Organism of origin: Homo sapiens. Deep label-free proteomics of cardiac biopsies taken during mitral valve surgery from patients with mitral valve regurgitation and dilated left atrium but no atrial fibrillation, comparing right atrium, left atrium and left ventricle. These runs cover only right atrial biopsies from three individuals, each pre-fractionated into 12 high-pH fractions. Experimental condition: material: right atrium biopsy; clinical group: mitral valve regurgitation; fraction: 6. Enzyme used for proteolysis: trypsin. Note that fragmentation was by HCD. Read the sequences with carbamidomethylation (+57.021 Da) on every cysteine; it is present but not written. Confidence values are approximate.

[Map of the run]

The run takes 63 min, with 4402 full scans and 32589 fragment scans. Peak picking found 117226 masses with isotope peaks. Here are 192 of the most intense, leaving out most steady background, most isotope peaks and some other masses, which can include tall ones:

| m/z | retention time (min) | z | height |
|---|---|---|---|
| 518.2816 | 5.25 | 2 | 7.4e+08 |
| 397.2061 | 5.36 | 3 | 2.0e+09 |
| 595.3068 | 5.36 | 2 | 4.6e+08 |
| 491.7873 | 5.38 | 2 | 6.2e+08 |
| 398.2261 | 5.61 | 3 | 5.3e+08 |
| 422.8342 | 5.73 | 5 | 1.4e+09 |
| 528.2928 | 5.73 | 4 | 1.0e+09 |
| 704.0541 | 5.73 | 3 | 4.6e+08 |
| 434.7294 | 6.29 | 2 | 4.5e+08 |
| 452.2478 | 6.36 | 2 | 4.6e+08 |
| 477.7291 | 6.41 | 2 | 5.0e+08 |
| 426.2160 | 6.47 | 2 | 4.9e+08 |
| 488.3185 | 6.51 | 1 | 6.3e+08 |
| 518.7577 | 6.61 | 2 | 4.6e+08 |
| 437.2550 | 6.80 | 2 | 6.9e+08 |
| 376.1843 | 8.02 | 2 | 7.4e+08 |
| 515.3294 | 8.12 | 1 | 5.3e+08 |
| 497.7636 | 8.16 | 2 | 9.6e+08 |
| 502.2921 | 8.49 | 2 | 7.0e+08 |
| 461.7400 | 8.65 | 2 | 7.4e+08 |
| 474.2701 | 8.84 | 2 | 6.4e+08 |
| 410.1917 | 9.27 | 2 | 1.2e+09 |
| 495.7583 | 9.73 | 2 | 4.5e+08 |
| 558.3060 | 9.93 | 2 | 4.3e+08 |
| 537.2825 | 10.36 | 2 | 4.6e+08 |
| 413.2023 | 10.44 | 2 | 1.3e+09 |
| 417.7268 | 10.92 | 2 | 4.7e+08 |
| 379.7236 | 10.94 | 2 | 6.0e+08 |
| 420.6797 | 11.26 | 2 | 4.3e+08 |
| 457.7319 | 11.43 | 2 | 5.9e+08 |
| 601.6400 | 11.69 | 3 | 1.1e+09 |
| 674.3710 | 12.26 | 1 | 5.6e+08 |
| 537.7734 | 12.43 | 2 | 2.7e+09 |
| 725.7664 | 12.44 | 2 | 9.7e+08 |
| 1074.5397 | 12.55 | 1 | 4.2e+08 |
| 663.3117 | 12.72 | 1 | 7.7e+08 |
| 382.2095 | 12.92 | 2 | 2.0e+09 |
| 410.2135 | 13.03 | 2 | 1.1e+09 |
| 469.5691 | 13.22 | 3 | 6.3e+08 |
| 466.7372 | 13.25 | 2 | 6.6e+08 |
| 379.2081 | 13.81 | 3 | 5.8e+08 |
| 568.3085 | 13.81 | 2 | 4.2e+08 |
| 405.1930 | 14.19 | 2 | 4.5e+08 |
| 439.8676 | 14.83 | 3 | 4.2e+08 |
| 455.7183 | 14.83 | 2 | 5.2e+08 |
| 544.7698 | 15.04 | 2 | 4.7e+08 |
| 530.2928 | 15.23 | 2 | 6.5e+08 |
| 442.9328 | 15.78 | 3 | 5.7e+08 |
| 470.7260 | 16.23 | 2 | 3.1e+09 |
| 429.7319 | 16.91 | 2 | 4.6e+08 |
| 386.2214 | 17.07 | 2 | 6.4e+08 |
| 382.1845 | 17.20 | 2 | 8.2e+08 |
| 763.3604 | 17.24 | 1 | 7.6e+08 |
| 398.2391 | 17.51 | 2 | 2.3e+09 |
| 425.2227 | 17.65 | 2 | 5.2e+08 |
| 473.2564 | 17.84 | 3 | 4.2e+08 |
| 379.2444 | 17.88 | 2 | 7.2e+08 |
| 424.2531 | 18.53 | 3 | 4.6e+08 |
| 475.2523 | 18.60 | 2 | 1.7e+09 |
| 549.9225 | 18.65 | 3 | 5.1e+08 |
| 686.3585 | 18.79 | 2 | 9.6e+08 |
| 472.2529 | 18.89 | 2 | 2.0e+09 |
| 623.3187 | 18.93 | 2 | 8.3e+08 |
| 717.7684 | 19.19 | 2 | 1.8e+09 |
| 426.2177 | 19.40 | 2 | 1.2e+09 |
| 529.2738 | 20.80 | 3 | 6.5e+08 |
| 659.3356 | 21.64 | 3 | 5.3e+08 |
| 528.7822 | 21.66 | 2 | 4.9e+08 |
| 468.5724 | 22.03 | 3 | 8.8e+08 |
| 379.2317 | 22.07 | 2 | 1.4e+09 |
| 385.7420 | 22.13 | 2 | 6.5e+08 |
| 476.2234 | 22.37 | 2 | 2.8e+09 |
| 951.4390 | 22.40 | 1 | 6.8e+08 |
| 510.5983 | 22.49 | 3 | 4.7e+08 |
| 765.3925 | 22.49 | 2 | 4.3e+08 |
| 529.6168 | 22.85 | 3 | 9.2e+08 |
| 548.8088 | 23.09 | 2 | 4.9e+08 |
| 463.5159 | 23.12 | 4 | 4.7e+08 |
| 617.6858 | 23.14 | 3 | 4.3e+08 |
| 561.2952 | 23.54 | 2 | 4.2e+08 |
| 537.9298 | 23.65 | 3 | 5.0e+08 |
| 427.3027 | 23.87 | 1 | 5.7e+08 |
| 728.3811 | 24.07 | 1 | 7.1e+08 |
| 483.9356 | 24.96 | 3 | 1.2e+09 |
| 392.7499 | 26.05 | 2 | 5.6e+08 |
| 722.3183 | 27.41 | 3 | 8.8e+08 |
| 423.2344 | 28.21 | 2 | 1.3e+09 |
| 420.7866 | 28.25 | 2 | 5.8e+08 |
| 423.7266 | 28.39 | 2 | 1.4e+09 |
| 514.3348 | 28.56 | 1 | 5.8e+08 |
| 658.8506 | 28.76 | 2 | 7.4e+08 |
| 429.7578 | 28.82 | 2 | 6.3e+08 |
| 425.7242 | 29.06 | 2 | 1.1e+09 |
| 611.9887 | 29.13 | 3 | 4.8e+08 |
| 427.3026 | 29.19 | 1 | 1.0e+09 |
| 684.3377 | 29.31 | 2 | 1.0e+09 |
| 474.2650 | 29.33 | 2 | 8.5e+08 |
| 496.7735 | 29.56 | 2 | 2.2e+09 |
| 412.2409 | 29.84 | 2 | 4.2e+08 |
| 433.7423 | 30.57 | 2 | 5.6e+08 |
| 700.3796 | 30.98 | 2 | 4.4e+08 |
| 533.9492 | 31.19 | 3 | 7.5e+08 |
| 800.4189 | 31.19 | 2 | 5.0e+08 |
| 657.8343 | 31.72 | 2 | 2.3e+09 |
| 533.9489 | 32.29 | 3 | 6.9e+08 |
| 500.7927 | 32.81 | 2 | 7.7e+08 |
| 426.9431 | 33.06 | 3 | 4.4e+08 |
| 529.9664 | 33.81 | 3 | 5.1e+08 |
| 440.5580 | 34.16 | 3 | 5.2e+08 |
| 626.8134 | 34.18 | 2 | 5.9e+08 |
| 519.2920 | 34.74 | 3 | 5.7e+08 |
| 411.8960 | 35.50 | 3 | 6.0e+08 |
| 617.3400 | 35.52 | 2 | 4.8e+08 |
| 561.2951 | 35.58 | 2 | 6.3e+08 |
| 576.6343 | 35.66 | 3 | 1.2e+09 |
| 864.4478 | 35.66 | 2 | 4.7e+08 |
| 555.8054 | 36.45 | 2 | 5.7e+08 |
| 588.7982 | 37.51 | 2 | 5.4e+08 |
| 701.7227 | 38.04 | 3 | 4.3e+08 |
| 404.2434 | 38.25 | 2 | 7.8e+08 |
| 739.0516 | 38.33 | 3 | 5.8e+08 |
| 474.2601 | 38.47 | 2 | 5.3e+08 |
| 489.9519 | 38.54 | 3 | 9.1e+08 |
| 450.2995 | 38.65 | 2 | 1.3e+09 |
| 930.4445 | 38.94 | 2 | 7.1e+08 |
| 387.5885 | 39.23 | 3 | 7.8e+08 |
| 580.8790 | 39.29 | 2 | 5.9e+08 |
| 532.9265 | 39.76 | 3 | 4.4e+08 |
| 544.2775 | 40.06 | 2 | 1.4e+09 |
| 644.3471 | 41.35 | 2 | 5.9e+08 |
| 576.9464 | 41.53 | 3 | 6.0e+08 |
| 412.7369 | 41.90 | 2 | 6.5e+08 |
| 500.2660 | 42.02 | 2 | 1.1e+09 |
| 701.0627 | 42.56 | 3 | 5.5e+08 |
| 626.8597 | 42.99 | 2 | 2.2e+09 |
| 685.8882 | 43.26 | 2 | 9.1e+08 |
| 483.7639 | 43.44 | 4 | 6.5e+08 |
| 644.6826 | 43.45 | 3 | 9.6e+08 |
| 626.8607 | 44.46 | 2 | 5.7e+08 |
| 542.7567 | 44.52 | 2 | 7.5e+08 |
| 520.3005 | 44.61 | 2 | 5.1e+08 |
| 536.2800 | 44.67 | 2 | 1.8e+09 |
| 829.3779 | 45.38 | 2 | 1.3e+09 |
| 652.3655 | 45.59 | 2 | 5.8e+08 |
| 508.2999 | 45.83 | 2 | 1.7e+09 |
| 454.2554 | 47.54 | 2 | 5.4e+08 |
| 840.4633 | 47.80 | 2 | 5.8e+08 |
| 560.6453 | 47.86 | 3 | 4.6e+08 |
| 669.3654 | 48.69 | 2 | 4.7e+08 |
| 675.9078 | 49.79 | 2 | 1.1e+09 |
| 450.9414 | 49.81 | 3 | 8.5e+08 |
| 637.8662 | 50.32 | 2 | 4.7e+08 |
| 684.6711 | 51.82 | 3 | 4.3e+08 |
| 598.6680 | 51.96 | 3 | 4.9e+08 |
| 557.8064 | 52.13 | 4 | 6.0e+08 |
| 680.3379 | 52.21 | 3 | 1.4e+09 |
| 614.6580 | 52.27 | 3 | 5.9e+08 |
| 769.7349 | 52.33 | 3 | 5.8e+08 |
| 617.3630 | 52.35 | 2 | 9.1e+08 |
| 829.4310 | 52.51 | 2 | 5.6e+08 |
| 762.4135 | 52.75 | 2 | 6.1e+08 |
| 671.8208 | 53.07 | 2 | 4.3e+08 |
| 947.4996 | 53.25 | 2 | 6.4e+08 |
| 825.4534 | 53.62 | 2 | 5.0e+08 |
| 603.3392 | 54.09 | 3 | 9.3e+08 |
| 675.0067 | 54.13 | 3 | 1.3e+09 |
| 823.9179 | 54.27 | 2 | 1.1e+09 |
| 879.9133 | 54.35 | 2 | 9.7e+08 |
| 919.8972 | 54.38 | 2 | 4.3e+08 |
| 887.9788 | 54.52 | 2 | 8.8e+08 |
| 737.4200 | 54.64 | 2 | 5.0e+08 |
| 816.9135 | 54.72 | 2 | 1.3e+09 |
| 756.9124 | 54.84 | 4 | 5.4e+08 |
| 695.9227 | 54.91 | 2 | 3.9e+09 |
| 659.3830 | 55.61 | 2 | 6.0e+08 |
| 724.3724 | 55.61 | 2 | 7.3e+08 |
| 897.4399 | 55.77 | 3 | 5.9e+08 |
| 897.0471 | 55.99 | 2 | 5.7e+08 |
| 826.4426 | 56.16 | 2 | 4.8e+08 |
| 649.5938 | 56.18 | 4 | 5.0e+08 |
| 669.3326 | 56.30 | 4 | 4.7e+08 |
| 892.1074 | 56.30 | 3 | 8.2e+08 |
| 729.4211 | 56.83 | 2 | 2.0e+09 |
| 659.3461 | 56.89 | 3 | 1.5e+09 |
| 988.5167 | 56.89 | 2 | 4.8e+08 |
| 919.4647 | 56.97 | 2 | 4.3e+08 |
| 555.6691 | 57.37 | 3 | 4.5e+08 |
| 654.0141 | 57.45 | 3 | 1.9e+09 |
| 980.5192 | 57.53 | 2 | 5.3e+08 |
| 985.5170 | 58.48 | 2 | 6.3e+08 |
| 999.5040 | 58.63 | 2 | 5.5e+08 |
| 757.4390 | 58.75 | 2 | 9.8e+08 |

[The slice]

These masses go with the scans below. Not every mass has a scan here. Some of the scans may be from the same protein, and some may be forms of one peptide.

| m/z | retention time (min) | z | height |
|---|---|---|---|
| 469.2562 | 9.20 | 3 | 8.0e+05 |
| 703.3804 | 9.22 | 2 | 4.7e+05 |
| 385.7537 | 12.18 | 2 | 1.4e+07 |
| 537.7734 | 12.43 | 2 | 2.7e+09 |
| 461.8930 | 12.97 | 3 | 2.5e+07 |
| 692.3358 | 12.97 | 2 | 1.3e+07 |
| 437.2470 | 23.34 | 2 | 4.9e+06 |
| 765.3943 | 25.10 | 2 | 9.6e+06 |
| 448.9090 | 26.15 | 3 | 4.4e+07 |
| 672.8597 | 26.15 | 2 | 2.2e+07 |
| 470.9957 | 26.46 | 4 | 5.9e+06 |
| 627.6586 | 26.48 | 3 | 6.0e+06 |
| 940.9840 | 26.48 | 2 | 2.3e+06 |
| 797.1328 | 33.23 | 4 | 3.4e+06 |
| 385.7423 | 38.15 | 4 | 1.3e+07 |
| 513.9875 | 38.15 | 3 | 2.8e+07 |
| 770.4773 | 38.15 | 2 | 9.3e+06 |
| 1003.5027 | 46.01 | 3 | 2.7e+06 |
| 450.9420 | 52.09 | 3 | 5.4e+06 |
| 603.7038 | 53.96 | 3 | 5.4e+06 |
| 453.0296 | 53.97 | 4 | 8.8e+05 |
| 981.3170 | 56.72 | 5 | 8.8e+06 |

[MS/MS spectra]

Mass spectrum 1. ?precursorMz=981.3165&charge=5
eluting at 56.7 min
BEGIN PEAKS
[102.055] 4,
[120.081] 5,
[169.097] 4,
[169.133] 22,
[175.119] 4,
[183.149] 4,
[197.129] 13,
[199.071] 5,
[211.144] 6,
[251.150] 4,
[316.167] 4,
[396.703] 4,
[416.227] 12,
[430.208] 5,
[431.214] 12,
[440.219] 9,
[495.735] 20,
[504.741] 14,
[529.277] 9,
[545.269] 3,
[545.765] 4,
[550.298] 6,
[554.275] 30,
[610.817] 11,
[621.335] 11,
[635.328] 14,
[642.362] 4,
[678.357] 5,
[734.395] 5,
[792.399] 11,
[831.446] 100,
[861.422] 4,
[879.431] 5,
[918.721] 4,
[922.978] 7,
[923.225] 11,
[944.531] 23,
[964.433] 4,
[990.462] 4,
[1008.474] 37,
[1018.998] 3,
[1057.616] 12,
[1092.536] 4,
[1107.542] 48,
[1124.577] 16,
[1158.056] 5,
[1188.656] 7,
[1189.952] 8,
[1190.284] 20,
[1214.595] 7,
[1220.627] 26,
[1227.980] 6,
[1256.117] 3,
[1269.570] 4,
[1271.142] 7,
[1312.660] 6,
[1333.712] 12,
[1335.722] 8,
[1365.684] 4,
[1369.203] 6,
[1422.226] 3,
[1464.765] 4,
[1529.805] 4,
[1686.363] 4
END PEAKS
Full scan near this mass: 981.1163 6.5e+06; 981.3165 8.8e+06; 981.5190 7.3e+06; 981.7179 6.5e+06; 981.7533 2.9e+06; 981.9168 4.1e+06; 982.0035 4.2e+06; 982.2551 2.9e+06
Proposed sequence: no confident match

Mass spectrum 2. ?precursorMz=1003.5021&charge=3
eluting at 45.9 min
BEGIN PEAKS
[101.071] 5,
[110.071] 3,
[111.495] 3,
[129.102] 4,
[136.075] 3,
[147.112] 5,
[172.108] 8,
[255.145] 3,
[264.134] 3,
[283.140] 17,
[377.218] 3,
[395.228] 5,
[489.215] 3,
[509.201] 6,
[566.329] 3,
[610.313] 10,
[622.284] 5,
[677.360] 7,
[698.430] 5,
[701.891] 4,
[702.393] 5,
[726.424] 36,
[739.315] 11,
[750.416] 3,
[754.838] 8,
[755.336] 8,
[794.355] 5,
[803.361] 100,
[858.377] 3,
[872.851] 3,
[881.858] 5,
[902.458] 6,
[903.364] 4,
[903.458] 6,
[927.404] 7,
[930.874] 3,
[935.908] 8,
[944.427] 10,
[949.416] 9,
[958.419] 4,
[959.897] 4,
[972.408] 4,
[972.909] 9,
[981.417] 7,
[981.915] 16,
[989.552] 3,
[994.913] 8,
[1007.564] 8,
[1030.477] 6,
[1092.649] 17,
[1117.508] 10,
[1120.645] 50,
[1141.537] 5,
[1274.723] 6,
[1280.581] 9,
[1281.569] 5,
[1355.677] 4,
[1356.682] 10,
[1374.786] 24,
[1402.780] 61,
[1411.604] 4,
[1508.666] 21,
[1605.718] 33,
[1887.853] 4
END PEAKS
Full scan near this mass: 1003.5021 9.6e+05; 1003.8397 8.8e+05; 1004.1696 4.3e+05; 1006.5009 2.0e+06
Proposed sequence: VRLQTQPPSLPGQPPMYSGTFDCFRK with an M+1 precursor (90%)
Protein: Mitochondrial carnitine/acylcarnitine carrier protein (SLC25A20, O43772)
Identified fragments: [(101.07, "immonium Q"), (129.10, "y1-18"), (136.08, "immonium Y"), (147.11, "y1"), (283.14, "int(PGQ)"), (395.23, "int(PPSL)"), (489.22, "int(PPMY)"), (610.31, "y4"), (698.43, "a6"), (701.89, "b13^2"), (702.39, "b13^2 isotope"), (726.42, "b6"), (750.42, "b14^2"), (754.84, "y12^2"), (755.34, "y12^2 isotope"), (794.36, "y13-18^2"), (803.36, "y13^2"), (935.91, "y16-17^2"), (944.43, "y16^2"), (989.55, "b9-18"), (1007.56, "b9"), (1030.48, "y8"), (1092.65, "a10"), (1117.51, "y9"), (1120.65, "b10"), (1141.54, "y20^2"), (1274.72, "b12"), (1280.58, "y10"), (1374.79, "a13"), (1402.78, "b13"), (1411.60, "y11"), (1508.67, "y12"), (1605.72, "y13"), (1887.85, "y16")]

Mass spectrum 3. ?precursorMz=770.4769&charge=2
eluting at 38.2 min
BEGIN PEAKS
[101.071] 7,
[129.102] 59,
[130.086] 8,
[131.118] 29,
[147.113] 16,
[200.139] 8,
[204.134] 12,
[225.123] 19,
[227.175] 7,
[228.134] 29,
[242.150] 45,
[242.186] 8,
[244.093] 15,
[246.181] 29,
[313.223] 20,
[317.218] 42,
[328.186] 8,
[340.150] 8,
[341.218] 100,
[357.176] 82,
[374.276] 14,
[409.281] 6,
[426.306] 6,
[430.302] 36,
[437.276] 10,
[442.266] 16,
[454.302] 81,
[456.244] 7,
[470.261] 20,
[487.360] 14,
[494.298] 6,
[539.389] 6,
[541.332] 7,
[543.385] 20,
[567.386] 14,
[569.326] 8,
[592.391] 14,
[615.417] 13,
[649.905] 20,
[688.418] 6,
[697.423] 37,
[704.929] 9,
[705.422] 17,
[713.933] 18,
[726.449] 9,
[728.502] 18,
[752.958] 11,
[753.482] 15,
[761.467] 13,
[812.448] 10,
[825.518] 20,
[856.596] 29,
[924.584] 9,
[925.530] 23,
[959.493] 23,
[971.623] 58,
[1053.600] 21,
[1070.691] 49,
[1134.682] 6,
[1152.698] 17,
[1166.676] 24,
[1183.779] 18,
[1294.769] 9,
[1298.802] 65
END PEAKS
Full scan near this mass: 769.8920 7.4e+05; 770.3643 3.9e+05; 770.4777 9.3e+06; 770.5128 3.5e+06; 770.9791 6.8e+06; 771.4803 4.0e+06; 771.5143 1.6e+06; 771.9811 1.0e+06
Proposed sequence: LQDLVDKLQLKVK (99%)
Protein: Myosin-6 (MYH6, P13533) (or a close relative)
Identified fragments: [(101.07, "immonium Q"), (129.10, "y1-18"), (130.09, "y1-17"), (147.11, "y1"), (225.12, "b2-17"), (242.15, "b2"), (242.19, "int(KL)"), (244.09, "int(QD)"), (246.18, "y2"), (328.19, "int(DLV)"), (340.15, "b3-17"), (357.18, "b3"), (374.28, "y3"), (442.27, "a4"), (456.24, "int(QDLV)"), (470.26, "b4"), (487.36, "y4"), (541.33, "a5"), (569.33, "b5"), (592.39, "y10^2"), (615.42, "y5"), (649.91, "y11^2"), (688.42, "b12-18^2"), (697.42, "b12^2"), (704.93, "y12-18^2"), (705.42, "y12-17^2"), (713.93, "y12^2"), (728.50, "y6"), (761.47, "precursor-18^2"), (812.45, "b7"), (856.60, "y7"), (925.53, "b8"), (971.62, "y8"), (1053.60, "b9"), (1070.69, "y9"), (1166.68, "b10"), (1183.78, "y10"), (1294.77, "b11"), (1298.80, "y11")]

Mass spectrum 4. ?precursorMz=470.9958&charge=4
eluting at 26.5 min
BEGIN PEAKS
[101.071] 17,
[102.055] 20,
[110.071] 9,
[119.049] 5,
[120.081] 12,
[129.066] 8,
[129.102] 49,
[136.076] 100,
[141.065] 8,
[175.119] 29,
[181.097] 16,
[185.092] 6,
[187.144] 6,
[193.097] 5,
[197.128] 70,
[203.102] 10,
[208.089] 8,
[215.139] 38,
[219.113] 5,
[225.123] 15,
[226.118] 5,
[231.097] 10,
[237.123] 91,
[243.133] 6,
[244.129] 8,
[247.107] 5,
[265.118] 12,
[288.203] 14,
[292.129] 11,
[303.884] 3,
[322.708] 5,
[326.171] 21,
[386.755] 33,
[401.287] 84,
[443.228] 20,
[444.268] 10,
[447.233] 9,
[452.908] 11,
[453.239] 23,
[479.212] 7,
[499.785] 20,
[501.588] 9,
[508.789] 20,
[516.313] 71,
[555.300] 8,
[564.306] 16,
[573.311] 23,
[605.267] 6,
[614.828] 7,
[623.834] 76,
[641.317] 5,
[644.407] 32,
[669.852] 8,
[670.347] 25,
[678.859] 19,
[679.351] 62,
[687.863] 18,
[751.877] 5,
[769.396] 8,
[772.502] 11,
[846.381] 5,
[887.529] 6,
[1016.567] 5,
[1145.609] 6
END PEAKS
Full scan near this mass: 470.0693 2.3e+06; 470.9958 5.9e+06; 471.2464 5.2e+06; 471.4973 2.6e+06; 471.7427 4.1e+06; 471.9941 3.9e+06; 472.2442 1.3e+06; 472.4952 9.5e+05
Proposed sequence: ELTYQTEEDKKN(deam)LLR (99%)
Protein: Myosin-6 (MYH6, P13533)
Identified fragments: [(101.07, "immonium Q"), (102.06, "a1"), (136.08, "immonium Y"), (175.12, "y1"), (203.10, "int(TE-28)"), (215.14, "a2"), (225.12, "b2-18"), (231.10, "int(TE)"), (237.12, "int(TY-28)"), (243.13, "b2"), (244.13, "int(DK)"), (247.11, "int(TY-18)"), (265.12, "int(TY)"), (288.20, "y2"), (292.13, "int(YQ)"), (322.71, "y5^2"), (326.17, "b3-18"), (386.76, "y6^2"), (401.29, "y3"), (444.27, "y7^2"), (499.79, "y8-18^2"), (508.79, "y8^2"), (516.31, "y4"), (564.31, "y9-18^2"), (573.31, "y9^2"), (614.83, "y10-18^2"), (623.83, "y10^2"), (644.41, "y5"), (678.86, "y11-18^2"), (679.35, "y11-17^2"), (687.86, "y11^2"), (769.40, "y12^2"), (772.50, "y6"), (887.53, "y7"), (1016.57, "y8"), (1145.61, "y9")]

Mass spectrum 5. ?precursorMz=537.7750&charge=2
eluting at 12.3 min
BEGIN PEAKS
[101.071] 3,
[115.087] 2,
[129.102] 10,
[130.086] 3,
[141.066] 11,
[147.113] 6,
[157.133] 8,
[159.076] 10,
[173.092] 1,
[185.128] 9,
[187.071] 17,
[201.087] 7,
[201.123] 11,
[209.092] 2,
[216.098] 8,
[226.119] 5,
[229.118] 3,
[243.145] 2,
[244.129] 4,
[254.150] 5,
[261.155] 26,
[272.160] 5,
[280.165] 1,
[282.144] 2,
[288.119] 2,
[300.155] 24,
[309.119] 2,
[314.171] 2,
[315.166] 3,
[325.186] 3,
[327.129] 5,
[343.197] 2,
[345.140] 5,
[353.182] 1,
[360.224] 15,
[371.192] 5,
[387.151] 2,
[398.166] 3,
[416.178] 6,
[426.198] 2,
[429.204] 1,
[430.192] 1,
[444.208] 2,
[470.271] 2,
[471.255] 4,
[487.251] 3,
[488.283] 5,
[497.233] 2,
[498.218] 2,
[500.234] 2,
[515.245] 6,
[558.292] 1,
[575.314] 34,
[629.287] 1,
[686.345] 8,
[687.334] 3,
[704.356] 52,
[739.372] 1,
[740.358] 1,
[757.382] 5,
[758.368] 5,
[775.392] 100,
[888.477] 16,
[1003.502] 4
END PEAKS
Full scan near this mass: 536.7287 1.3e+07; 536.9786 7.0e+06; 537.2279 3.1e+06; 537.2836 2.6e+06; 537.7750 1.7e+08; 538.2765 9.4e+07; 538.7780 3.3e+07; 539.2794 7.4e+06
Proposed sequence: ADIAESQVNK (99%)
Protein: Myosin-6 (MYH6, P13533) (or a close relative)
Identified fragments: [(101.07, "immonium Q"), (129.10, "y1-18"), (130.09, "y1-17"), (147.11, "y1"), (157.13, "int(IA-28)"), (159.08, "a2"), (173.09, "int(AE-28)"), (185.13, "int(IA)"), (187.07, "b2"), (201.09, "int(AE)"), (201.12, "int(DI-28)"), (216.10, "int(SQ)"), (229.12, "int(DI)"), (243.15, "y2-18"), (244.13, "y2-17"), (261.16, "y2"), (272.16, "a3"), (282.14, "b3-18"), (288.12, "int(AES)"), (300.16, "b3"), (314.17, "int(IAE)"), (315.17, "int(SQV)"), (327.13, "int(ESQ-18)"), (343.20, "y3-17"), (345.14, "int(ESQ)"), (353.18, "b4-18"), (360.22, "y3"), (371.19, "b4"), (416.18, "int(AESQ)"), (444.21, "int(ESQV)"), (470.27, "y4-18"), (471.26, "y4-17"), (488.28, "y4"), (500.23, "b5"), (558.29, "y5-17"), (575.31, "y5"), (686.35, "y6-18"), (687.33, "y6-17"), (704.36, "y6"), (757.38, "y7-18"), (758.37, "y7-17"), (775.39, "y7"), (888.48, "y8"), (1003.50, "y9")]

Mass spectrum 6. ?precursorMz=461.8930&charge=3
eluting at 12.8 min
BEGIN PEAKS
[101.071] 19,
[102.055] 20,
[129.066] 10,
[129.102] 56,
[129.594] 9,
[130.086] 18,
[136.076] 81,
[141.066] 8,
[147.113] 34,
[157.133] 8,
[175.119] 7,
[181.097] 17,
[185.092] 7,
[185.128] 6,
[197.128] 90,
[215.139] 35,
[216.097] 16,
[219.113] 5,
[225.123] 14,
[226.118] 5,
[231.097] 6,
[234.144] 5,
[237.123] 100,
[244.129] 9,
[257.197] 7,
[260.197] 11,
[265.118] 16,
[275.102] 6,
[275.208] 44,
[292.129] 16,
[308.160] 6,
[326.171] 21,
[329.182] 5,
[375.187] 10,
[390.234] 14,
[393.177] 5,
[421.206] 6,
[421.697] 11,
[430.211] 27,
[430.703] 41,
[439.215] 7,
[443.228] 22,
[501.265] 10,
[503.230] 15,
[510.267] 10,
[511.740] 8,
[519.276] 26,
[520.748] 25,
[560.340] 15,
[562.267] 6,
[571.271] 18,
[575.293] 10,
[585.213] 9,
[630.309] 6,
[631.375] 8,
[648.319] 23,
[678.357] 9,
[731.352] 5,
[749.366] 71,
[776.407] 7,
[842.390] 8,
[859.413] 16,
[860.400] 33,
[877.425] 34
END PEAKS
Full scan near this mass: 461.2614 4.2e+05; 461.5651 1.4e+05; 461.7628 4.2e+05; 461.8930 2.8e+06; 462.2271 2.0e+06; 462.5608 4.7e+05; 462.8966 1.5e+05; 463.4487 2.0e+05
Relative to scan 4, this peptide measures about 497.30 Da lighter. Moved by the same mass: scan 4's y5 to 147.11 (y1 here), y6 to 275.21 (y2 here), y7 to 390.23 (y3 here), y8 to 519.28 (y4 here), y9 to 648.32 (y5 here).
Proposed sequence: ELTYQTEEDKK (99%)
Protein: Myosin-6 (MYH6, P13533)
Identified fragments: [(101.07, "immonium Q"), (102.06, "a1"), (129.10, "y1-18"), (129.59, "y2-17^2"), (130.09, "y1-17"), (136.08, "immonium Y"), (147.11, "y1"), (215.14, "a2"), (225.12, "b2-18"), (231.10, "int(TE)"), (237.12, "int(TY-28)"), (244.13, "int(DK)"), (257.20, "y2-18"), (265.12, "int(TY)"), (275.21, "y2"), (292.13, "int(YQ)"), (326.17, "b3-18"), (375.19, "y6^2"), (390.23, "y3"), (393.18, "int(TYQ)"), (430.21, "y7-18^2"), (430.70, "y7-17^2"), (439.22, "y7^2"), (501.27, "y4-18"), (511.74, "y8-18^2"), (519.28, "y4"), (520.75, "y8^2"), (562.27, "y9-18^2"), (571.27, "y9^2"), (630.31, "y5-18"), (648.32, "y5"), (731.35, "y6-18"), (749.37, "y6"), (859.41, "y7-18"), (860.40, "y7-17"), (877.43, "y7")]

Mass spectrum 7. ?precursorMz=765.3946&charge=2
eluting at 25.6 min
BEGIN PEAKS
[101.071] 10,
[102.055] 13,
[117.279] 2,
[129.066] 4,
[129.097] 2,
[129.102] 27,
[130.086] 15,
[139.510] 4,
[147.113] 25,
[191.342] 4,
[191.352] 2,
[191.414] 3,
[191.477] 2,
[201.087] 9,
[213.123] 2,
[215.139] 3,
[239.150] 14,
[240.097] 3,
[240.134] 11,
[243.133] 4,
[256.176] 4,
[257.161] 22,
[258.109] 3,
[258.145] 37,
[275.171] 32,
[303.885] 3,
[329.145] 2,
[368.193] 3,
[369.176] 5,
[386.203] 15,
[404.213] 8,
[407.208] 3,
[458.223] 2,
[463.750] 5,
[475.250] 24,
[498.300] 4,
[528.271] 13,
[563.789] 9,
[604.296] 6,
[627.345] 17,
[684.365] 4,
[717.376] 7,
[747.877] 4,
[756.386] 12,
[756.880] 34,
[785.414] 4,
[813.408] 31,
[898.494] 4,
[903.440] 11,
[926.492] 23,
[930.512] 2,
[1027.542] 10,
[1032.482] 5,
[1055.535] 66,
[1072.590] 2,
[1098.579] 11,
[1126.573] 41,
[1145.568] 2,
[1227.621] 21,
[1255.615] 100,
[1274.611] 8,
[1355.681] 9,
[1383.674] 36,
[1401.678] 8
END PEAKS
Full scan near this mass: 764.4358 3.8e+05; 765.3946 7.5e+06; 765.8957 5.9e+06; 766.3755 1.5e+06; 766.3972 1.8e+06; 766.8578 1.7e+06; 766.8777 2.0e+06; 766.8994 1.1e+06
Proposed sequence: VRELEGELEAEQK (99%)
Protein: Myosin-6 (MYH6, P13533)
Identified fragments: [(101.07, "immonium Q"), (102.06, "immonium E"), (129.10, "y1-18"), (130.09, "y1-17"), (147.11, "y1"), (201.09, "int(EA)"), (215.14, "int(EL-28)"), (239.15, "b2-17"), (240.10, "int(EQ-18)"), (243.13, "int(EL)"), (256.18, "b2"), (257.16, "y2-18"), (258.11, "int(EQ)"), (258.15, "y2-17"), (275.17, "y2"), (329.15, "int(AEQ)"), (368.19, "b3-17"), (386.20, "y3-18"), (404.21, "y3"), (407.21, "b7^2"), (458.22, "y4-17"), (463.75, "b8^2"), (475.25, "y4"), (498.30, "b4"), (528.27, "b9^2"), (563.79, "b10^2"), (604.30, "y5"), (627.35, "b5"), (684.37, "b6"), (717.38, "y6"), (756.39, "precursor-18^2"), (756.88, "precursor-17^2"), (785.41, "a7"), (813.41, "b7"), (898.49, "a8"), (903.44, "y8"), (926.49, "b8"), (1027.54, "a9"), (1032.48, "y9"), (1055.54, "b9"), (1098.58, "a10"), (1126.57, "b10"), (1145.57, "y10"), (1227.62, "a11"), (1255.62, "b11"), (1274.61, "y11"), (1355.68, "a12"), (1383.67, "b12")]

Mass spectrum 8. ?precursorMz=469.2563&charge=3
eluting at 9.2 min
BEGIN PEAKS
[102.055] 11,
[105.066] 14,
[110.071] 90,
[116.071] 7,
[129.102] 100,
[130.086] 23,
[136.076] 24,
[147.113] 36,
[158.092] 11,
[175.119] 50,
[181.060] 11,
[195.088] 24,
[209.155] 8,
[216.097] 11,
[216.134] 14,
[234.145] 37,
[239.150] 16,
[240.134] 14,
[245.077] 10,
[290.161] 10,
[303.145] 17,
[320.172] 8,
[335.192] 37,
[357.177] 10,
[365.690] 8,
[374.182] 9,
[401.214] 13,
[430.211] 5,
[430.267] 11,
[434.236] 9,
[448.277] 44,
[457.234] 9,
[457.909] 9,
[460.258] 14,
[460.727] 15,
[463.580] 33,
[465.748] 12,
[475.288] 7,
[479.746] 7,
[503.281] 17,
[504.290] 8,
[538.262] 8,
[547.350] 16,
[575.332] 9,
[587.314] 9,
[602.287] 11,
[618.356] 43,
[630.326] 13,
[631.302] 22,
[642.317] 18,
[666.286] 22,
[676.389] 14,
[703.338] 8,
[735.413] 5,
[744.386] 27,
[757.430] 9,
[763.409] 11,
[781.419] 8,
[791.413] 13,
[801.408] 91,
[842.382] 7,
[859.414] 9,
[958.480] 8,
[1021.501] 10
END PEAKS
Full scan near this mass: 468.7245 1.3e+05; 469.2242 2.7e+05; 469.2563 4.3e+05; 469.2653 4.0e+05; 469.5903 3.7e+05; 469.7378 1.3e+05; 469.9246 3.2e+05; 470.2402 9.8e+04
Proposed sequence: KQKTEDEVLTSK (99%)
Protein: Telomerase RNA component interacting RNase (TRIR, Q9BQ61)
Identified fragments: [(102.06, "immonium E"), (129.10, "y1-18"), (130.09, "y1-17"), (147.11, "y1"), (216.13, "y2-18"), (234.15, "y2"), (239.15, "b2-18"), (240.13, "b2-17"), (335.19, "y3"), (357.18, "b6-17^2"), (365.69, "b6^2"), (430.21, "b7^2"), (430.27, "y4-18"), (448.28, "y4"), (460.73, "y8^2"), (463.58, "precursor-17^3"), (479.75, "b8^2"), (547.35, "y5"), (630.33, "b11^2"), (676.39, "y6"), (791.41, "y7"), (842.38, "b7-17"), (859.41, "b7"), (958.48, "b8"), (1021.50, "y9")]
Looks chimeric with: HGLTEPER [z=2] - y1 175.12, b2 195.09, y3 401.21, b5 538.26, y5 631.30, y6 744.39, y7 801.41

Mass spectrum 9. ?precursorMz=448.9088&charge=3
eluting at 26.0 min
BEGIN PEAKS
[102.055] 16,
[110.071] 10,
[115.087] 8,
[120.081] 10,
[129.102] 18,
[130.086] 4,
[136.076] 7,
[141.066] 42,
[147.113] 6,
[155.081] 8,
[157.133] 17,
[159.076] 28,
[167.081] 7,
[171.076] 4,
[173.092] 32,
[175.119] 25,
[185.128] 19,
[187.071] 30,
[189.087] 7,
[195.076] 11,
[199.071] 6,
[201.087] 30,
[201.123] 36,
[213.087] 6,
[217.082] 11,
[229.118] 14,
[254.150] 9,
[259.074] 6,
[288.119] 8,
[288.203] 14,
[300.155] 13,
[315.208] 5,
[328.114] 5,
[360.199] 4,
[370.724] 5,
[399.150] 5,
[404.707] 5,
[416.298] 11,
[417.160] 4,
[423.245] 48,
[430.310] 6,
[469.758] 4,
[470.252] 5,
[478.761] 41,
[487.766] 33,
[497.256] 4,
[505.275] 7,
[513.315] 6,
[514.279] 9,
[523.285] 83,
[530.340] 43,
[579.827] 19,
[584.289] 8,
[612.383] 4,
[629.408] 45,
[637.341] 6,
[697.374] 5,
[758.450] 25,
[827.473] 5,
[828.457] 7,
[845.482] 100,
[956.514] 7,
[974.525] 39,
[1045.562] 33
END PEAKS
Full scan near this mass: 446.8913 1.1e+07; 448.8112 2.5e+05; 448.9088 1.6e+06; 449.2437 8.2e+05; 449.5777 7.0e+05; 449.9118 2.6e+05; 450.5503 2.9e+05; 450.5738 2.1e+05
Against scan 5, this peptide measures about 270.17 Da heavier. Recurring here: scan 5's b2 and b3. Shifted by that mass: that scan's y4 to 758.45 (y6 here), y5 to 845.48 (y7 here), y6 to 974.53 (y8 here), y7 to 1045.56 (y9 here).
Proposed sequence: ADIAESQ(deam)VNKLR (99%)
Protein: Myosin-6 (MYH6, P13533) (or a close relative)
Identified fragments: [(102.06, "immonium E"), (157.13, "int(IA-28)"), (159.08, "a2"), (173.09, "int(AE-28)"), (175.12, "y1"), (185.13, "int(IA)"), (187.07, "b2"), (189.09, "int(ES-28)"), (199.07, "int(ES-18)"), (201.09, "int(AE)"), (201.12, "int(DI-28)"), (217.08, "int(ES)"), (229.12, "int(DI)"), (288.12, "int(AES)"), (288.20, "y2"), (300.16, "b3"), (315.21, "y5^2"), (416.30, "y3"), (417.16, "int(AESQ(deam))"), (423.25, "y7^2"), (478.76, "y8-18^2"), (487.77, "y8^2"), (513.32, "y4-17"), (514.28, "y9-18^2"), (523.29, "y9^2"), (530.34, "y4"), (579.83, "y10^2"), (612.38, "y5-17"), (629.41, "y5"), (637.34, "y11^2"), (758.45, "y6"), (827.47, "y7-18"), (828.46, "y7-17"), (845.48, "y7"), (956.51, "y8-18"), (974.53, "y8"), (1045.56, "y9")]

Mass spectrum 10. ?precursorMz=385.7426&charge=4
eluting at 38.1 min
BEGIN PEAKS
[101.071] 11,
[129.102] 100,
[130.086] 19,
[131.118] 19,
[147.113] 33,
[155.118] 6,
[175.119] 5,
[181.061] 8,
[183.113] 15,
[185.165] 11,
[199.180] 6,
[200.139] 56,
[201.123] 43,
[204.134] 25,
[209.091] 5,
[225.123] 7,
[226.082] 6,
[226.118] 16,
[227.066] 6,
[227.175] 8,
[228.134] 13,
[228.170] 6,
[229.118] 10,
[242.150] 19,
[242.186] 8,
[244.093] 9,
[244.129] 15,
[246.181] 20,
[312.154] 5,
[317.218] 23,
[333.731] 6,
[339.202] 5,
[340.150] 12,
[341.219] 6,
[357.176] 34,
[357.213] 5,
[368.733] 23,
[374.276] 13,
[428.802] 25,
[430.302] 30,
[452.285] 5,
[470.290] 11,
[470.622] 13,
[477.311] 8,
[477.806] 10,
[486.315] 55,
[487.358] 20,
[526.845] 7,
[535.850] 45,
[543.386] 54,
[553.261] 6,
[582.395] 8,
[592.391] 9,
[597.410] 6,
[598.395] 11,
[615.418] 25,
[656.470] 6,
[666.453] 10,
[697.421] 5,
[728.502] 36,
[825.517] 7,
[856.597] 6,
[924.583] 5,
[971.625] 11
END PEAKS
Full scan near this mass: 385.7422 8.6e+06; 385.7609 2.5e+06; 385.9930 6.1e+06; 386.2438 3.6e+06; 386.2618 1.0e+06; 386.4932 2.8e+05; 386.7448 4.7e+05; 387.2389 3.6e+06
Same neutral mass as scan 3, in a different charge state and at about the same time. The peaks in common include scan 3's y2, y3, y4, y5, y6, y7, y8 and y10^2.
Proposed sequence: LQDLVDKLQLKVK (99%)
Protein: Myosin-6 (MYH6, P13533) (or a close relative)
Identified fragments: [(101.07, "immonium Q"), (129.10, "y1-18"), (130.09, "y1-17"), (147.11, "y1"), (201.12, "int(DL-28)"), (225.12, "b2-17"), (228.17, "y2-18"), (229.12, "int(DL)"), (242.15, "b2"), (242.19, "int(KL)"), (244.09, "int(QD)"), (244.13, "int(DK)"), (246.18, "y2"), (340.15, "b3-17"), (357.18, "b3"), (357.21, "int(DKL)"), (374.28, "y3"), (428.80, "y7^2"), (477.31, "y8-18^2"), (477.81, "y8-17^2"), (486.32, "y8^2"), (487.36, "y4"), (526.85, "y9-18^2"), (535.85, "y9^2"), (592.39, "y10^2"), (598.40, "y5-17"), (615.42, "y5"), (697.42, "b12^2"), (728.50, "y6"), (856.60, "y7"), (971.63, "y8")]

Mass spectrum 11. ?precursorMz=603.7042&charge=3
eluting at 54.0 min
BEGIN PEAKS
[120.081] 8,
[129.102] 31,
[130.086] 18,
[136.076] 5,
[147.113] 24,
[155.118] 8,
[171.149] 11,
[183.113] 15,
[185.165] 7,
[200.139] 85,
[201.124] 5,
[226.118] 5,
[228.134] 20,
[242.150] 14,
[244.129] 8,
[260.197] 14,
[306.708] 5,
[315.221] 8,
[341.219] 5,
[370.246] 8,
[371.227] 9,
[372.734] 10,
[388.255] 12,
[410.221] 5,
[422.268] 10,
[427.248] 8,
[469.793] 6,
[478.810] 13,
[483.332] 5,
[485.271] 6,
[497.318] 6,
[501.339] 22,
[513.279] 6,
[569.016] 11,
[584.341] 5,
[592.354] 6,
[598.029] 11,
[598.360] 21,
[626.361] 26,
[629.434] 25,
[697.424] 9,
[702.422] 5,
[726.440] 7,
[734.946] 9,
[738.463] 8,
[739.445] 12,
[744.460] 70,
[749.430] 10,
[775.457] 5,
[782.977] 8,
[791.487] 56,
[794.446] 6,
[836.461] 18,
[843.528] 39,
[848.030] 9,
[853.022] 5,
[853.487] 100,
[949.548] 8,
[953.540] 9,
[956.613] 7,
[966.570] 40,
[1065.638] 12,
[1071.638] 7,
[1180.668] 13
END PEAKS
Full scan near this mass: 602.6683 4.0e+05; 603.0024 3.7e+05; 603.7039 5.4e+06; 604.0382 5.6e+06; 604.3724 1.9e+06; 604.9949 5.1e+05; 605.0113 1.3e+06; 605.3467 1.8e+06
Proposed sequence: NLLRLQDLVDKLQLK (99%)
Protein: Myosin-6 (MYH6, P13533) (or a close relative)
Identified fragments: [(129.10, "y1-18"), (130.09, "y1-17"), (147.11, "y1"), (200.14, "a2"), (228.13, "b2"), (242.15, "int(LQ)"), (244.13, "int(DK)"), (260.20, "y2"), (306.71, "y5-17^2"), (315.22, "y5^2"), (341.22, "b3"), (370.25, "y3-18"), (371.23, "y3-17"), (372.73, "y6^2"), (388.26, "y3"), (422.27, "y7^2"), (427.25, "b7^2"), (478.81, "y8^2"), (483.33, "y4-18"), (485.27, "int(DKLQ)"), (497.32, "b4"), (501.34, "y4"), (513.28, "int(RLQD)"), (598.03, "precursor-17^3"), (598.36, "precursor-17^3 isotope"), (629.43, "y5"), (702.42, "b12-18^2"), (734.95, "y12^2"), (738.46, "b6"), (744.46, "y6"), (775.46, "b13^2"), (782.98, "y13-17^2"), (791.49, "y13^2"), (836.46, "b7-17"), (843.53, "y7"), (848.03, "y14^2"), (853.49, "b7"), (949.55, "b8-17"), (956.61, "y8"), (966.57, "b8"), (1065.64, "b9"), (1071.64, "y9"), (1180.67, "b10")]

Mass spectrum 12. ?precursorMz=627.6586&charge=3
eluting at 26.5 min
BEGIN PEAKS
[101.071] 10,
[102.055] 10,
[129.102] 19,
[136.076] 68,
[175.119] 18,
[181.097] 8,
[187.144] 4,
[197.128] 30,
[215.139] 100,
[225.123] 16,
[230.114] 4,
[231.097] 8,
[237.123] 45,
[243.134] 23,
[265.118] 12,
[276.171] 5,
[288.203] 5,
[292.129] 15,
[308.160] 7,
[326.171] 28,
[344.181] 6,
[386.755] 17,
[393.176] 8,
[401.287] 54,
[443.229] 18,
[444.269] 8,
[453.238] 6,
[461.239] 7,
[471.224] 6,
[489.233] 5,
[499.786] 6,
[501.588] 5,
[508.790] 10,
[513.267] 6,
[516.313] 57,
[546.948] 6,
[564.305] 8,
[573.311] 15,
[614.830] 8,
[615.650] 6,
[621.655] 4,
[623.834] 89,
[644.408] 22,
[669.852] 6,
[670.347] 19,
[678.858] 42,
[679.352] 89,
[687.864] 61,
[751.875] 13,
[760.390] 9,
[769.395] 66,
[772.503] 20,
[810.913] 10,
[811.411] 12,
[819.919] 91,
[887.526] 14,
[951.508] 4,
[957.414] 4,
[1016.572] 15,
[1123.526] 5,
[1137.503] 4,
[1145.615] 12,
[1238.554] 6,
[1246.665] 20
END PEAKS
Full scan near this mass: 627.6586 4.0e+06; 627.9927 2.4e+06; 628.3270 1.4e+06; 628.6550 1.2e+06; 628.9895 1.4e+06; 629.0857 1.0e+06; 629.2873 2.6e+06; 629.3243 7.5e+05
The same neutral mass as scan 4, at another charge and at about the same time. The peaks in common include that scan's y7^2, y8, y8^2, y9, y9^2, y10^2, y11^2 and y12^2.
Proposed sequence: ELTYQTEEDKKN(deam)LLR (99%)
Protein: Myosin-6 (MYH6, P13533)
Identified fragments: [(101.07, "immonium Q"), (102.06, "a1"), (136.08, "immonium Y"), (175.12, "y1"), (215.14, "a2"), (225.12, "b2-18"), (230.11, "int(QT)"), (231.10, "int(TE)"), (237.12, "int(TY-28)"), (243.13, "b2"), (265.12, "int(TY)"), (288.20, "y2"), (292.13, "int(YQ)"), (326.17, "b3-18"), (344.18, "b3"), (386.76, "y6^2"), (393.18, "int(TYQ)"), (401.29, "y3"), (444.27, "y7^2"), (489.23, "b4-18"), (499.79, "y8-18^2"), (508.79, "y8^2"), (513.27, "y12^3"), (516.31, "y4"), (546.95, "y13^3"), (564.31, "y9-18^2"), (573.31, "y9^2"), (614.83, "y10-18^2"), (621.66, "precursor-18^3"), (623.83, "y10^2"), (644.41, "y5"), (678.86, "y11-18^2"), (679.35, "y11-17^2"), (687.86, "y11^2"), (760.39, "y12-18^2"), (769.40, "y12^2"), (772.50, "y6"), (810.91, "y13-18^2"), (811.41, "y13-17^2"), (819.92, "y13^2"), (887.53, "y7"), (1016.57, "y8"), (1145.62, "y9"), (1246.67, "y10")]

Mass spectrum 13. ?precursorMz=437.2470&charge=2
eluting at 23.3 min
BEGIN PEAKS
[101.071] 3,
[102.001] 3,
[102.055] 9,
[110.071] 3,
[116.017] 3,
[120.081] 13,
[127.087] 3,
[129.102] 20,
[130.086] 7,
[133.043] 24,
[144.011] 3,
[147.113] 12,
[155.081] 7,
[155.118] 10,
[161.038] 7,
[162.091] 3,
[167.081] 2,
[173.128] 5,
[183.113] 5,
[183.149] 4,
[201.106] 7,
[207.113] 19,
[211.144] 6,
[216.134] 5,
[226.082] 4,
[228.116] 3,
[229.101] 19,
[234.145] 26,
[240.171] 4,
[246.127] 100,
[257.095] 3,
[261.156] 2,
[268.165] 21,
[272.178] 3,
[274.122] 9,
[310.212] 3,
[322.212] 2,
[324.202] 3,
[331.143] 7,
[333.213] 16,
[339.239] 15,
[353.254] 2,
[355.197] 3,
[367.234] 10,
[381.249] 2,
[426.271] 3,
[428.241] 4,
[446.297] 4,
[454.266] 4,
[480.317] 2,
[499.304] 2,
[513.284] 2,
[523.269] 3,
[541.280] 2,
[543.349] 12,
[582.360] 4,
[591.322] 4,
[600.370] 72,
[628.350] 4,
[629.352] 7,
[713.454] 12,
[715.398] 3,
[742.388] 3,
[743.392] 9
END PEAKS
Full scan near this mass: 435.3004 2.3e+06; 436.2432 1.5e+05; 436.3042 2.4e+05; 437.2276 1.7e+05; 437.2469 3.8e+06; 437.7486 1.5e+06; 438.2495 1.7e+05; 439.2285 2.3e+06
Proposed sequence: CLGPLVSK (99%)
Protein: Cullin-associated NEDD8-dissociated protein 1 (CAND1, Q86VP6)
Identified fragments: [(127.09, "int(GP-28)"), (129.10, "y1-18"), (130.09, "y1-17"), (133.04, "a1"), (147.11, "y1"), (155.08, "int(GP)"), (183.15, "int(PL-28)"), (211.14, "int(PL)"), (216.13, "y2-18"), (234.15, "y2"), (246.13, "a2"), (268.17, "int(LGP)"), (272.18, "y5^2"), (274.12, "b2"), (310.21, "int(PLV)"), (331.14, "b3"), (333.21, "y3"), (367.23, "int(GPLV)"), (381.25, "int(LGPL)"), (428.24, "precursor-18^2"), (446.30, "y4"), (513.28, "a5"), (523.27, "b5-18"), (541.28, "b5"), (543.35, "y5"), (582.36, "y6-18"), (600.37, "y6"), (713.45, "y7")]

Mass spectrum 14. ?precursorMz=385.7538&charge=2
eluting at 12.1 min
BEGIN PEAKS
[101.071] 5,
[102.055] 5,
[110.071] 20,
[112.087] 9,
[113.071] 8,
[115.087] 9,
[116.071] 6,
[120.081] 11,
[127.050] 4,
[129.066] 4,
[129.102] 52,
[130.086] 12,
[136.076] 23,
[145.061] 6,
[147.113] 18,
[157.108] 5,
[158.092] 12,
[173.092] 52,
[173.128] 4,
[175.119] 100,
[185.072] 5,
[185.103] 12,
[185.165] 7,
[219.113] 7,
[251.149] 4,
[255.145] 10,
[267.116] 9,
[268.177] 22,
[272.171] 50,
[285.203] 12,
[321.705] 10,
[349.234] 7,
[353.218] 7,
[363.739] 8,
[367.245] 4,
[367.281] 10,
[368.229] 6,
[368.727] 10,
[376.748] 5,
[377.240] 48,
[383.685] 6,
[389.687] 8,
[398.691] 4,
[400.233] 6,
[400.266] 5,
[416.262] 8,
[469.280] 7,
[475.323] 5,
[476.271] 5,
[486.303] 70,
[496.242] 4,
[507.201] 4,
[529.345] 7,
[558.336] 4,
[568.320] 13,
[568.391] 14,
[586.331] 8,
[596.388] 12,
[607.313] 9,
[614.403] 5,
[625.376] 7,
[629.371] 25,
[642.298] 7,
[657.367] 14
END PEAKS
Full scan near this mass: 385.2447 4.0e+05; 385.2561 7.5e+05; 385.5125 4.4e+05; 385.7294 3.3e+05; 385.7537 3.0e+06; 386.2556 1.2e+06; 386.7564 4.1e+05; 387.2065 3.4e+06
Proposed sequence: none found

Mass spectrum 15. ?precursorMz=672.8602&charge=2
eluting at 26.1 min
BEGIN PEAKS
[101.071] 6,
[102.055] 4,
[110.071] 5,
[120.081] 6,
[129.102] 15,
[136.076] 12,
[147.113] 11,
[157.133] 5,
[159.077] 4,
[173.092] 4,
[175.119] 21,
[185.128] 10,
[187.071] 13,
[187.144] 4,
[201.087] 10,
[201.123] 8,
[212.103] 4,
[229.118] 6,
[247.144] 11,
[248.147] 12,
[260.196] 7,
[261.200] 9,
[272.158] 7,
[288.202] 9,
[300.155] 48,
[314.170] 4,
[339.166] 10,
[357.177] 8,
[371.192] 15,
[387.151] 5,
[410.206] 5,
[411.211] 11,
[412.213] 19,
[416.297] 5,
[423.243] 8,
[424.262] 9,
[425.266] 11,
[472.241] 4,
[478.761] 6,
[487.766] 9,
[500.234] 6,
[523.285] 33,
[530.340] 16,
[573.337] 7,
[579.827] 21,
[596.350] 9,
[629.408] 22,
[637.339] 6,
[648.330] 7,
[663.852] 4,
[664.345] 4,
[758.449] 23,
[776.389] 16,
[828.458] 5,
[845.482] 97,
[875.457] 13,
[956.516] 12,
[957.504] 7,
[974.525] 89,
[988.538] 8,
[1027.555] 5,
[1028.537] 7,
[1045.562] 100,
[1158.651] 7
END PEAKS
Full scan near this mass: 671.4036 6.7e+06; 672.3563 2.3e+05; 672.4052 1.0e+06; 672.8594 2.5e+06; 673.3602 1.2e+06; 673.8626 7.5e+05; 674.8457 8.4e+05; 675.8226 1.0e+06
Same neutral mass as scan 9, in a different charge state and at about the same time. The peaks in common include that scan's y7, y7^2, y8, y8^2, y9, y9^2, y10^2 and y11^2.
Proposed sequence: ADIAESQ(deam)VNKLR (99%)
Protein: Myosin-6 (MYH6, P13533) (or a close relative)
Identified fragments: [(102.06, "immonium E"), (157.13, "int(IA-28)"), (159.08, "a2"), (173.09, "int(AE-28)"), (175.12, "y1"), (185.13, "int(IA)"), (187.07, "b2"), (201.09, "int(AE)"), (201.12, "int(DI-28)"), (229.12, "int(DI)"), (272.16, "a3"), (288.20, "y2"), (300.16, "b3"), (314.17, "int(IAE)"), (371.19, "b4"), (416.30, "y3"), (423.24, "y7^2"), (472.24, "a5"), (478.76, "y8-18^2"), (487.77, "y8^2"), (500.23, "b5"), (523.29, "y9^2"), (530.34, "y4"), (579.83, "y10^2"), (629.41, "y5"), (637.34, "y11^2"), (663.85, "precursor-18^2"), (664.35, "precursor-17^2"), (758.45, "y6"), (828.46, "y7-17"), (845.48, "y7"), (956.52, "y8-18"), (957.50, "y8-17"), (974.53, "y8"), (1027.56, "y9-18"), (1028.54, "y9-17"), (1045.56, "y9"), (1158.65, "y10")]

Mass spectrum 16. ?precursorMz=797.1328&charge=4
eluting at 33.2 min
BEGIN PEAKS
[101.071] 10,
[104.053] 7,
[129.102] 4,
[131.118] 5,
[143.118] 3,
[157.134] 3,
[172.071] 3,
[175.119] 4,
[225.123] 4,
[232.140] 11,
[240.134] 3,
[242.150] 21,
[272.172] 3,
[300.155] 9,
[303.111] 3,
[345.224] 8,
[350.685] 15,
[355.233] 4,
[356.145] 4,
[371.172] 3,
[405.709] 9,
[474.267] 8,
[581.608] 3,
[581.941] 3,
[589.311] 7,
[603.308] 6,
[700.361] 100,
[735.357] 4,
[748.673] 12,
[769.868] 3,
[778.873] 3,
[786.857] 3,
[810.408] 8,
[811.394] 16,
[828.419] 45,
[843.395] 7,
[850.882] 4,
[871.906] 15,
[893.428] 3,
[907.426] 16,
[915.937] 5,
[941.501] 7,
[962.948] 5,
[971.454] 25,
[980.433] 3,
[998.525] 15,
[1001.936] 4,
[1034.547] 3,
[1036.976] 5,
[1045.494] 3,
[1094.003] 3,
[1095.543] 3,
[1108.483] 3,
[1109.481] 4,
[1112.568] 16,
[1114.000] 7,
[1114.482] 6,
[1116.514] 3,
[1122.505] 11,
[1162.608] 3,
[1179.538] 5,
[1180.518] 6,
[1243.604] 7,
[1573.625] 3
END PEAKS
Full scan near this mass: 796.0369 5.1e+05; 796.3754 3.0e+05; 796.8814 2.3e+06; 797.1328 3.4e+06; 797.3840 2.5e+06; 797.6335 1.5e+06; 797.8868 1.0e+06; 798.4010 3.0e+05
Proposed sequence: unknown

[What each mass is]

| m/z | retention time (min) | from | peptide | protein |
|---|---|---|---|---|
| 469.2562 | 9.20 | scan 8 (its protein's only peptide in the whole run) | KQKTEDEVLTSK | TRIR (rests on one peptide) |
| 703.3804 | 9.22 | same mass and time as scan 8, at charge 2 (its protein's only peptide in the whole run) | KQKTEDEVLTSK | TRIR (rests on one peptide) |
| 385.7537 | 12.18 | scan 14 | unassigned | - |
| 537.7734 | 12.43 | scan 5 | ADIAESQVNK | MYH6 (or a close relative) |
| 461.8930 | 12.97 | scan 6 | ELTYQTEEDKK | MYH6 |
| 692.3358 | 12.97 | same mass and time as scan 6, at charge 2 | ELTYQTEEDKK | MYH6 |
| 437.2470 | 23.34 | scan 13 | CLGPLVSK | CAND1 |
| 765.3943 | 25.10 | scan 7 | VRELEGELEAEQK | MYH6 |
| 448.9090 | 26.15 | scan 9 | ADIAESQ(deam)VNKLR | MYH6 (or a close relative) |
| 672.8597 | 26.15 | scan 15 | ADIAESQ(deam)VNKLR | MYH6 (or a close relative) |
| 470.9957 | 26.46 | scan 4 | ELTYQTEEDKKN(deam)LLR | MYH6 |
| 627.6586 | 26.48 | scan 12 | ELTYQTEEDKKN(deam)LLR | MYH6 |
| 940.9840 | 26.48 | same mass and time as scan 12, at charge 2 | ELTYQTEEDKKN(deam)LLR | MYH6 |
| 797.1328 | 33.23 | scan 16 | unassigned | - |
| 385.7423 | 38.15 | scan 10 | LQDLVDKLQLKVK | MYH6 (or a close relative) |
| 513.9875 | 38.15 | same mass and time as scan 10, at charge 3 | LQDLVDKLQLKVK | MYH6 (or a close relative) |
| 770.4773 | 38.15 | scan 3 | LQDLVDKLQLKVK | MYH6 (or a close relative) |
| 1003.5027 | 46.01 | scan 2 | VRLQTQPPSLPGQPPMYSGTFDCFRK with an M+1 precursor | SLC25A20 |
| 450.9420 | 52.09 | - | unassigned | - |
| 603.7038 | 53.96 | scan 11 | NLLRLQDLVDKLQLK | MYH6 (or a close relative) |
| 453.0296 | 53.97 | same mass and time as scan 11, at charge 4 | NLLRLQDLVDKLQLK | MYH6 (or a close relative) |
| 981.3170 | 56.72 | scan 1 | unassigned | - |

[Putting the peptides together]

- Scans 3, 4, 5, 6, 7, 9, 10, 11, 12 and 15: 7 peptides of Myosin-6 (MYH6, P13533). These scans cover residues 1821-1833, 1851-1878 and 1912-1923 of its 1939 residues. 4 of the peptides could also come from a close relative.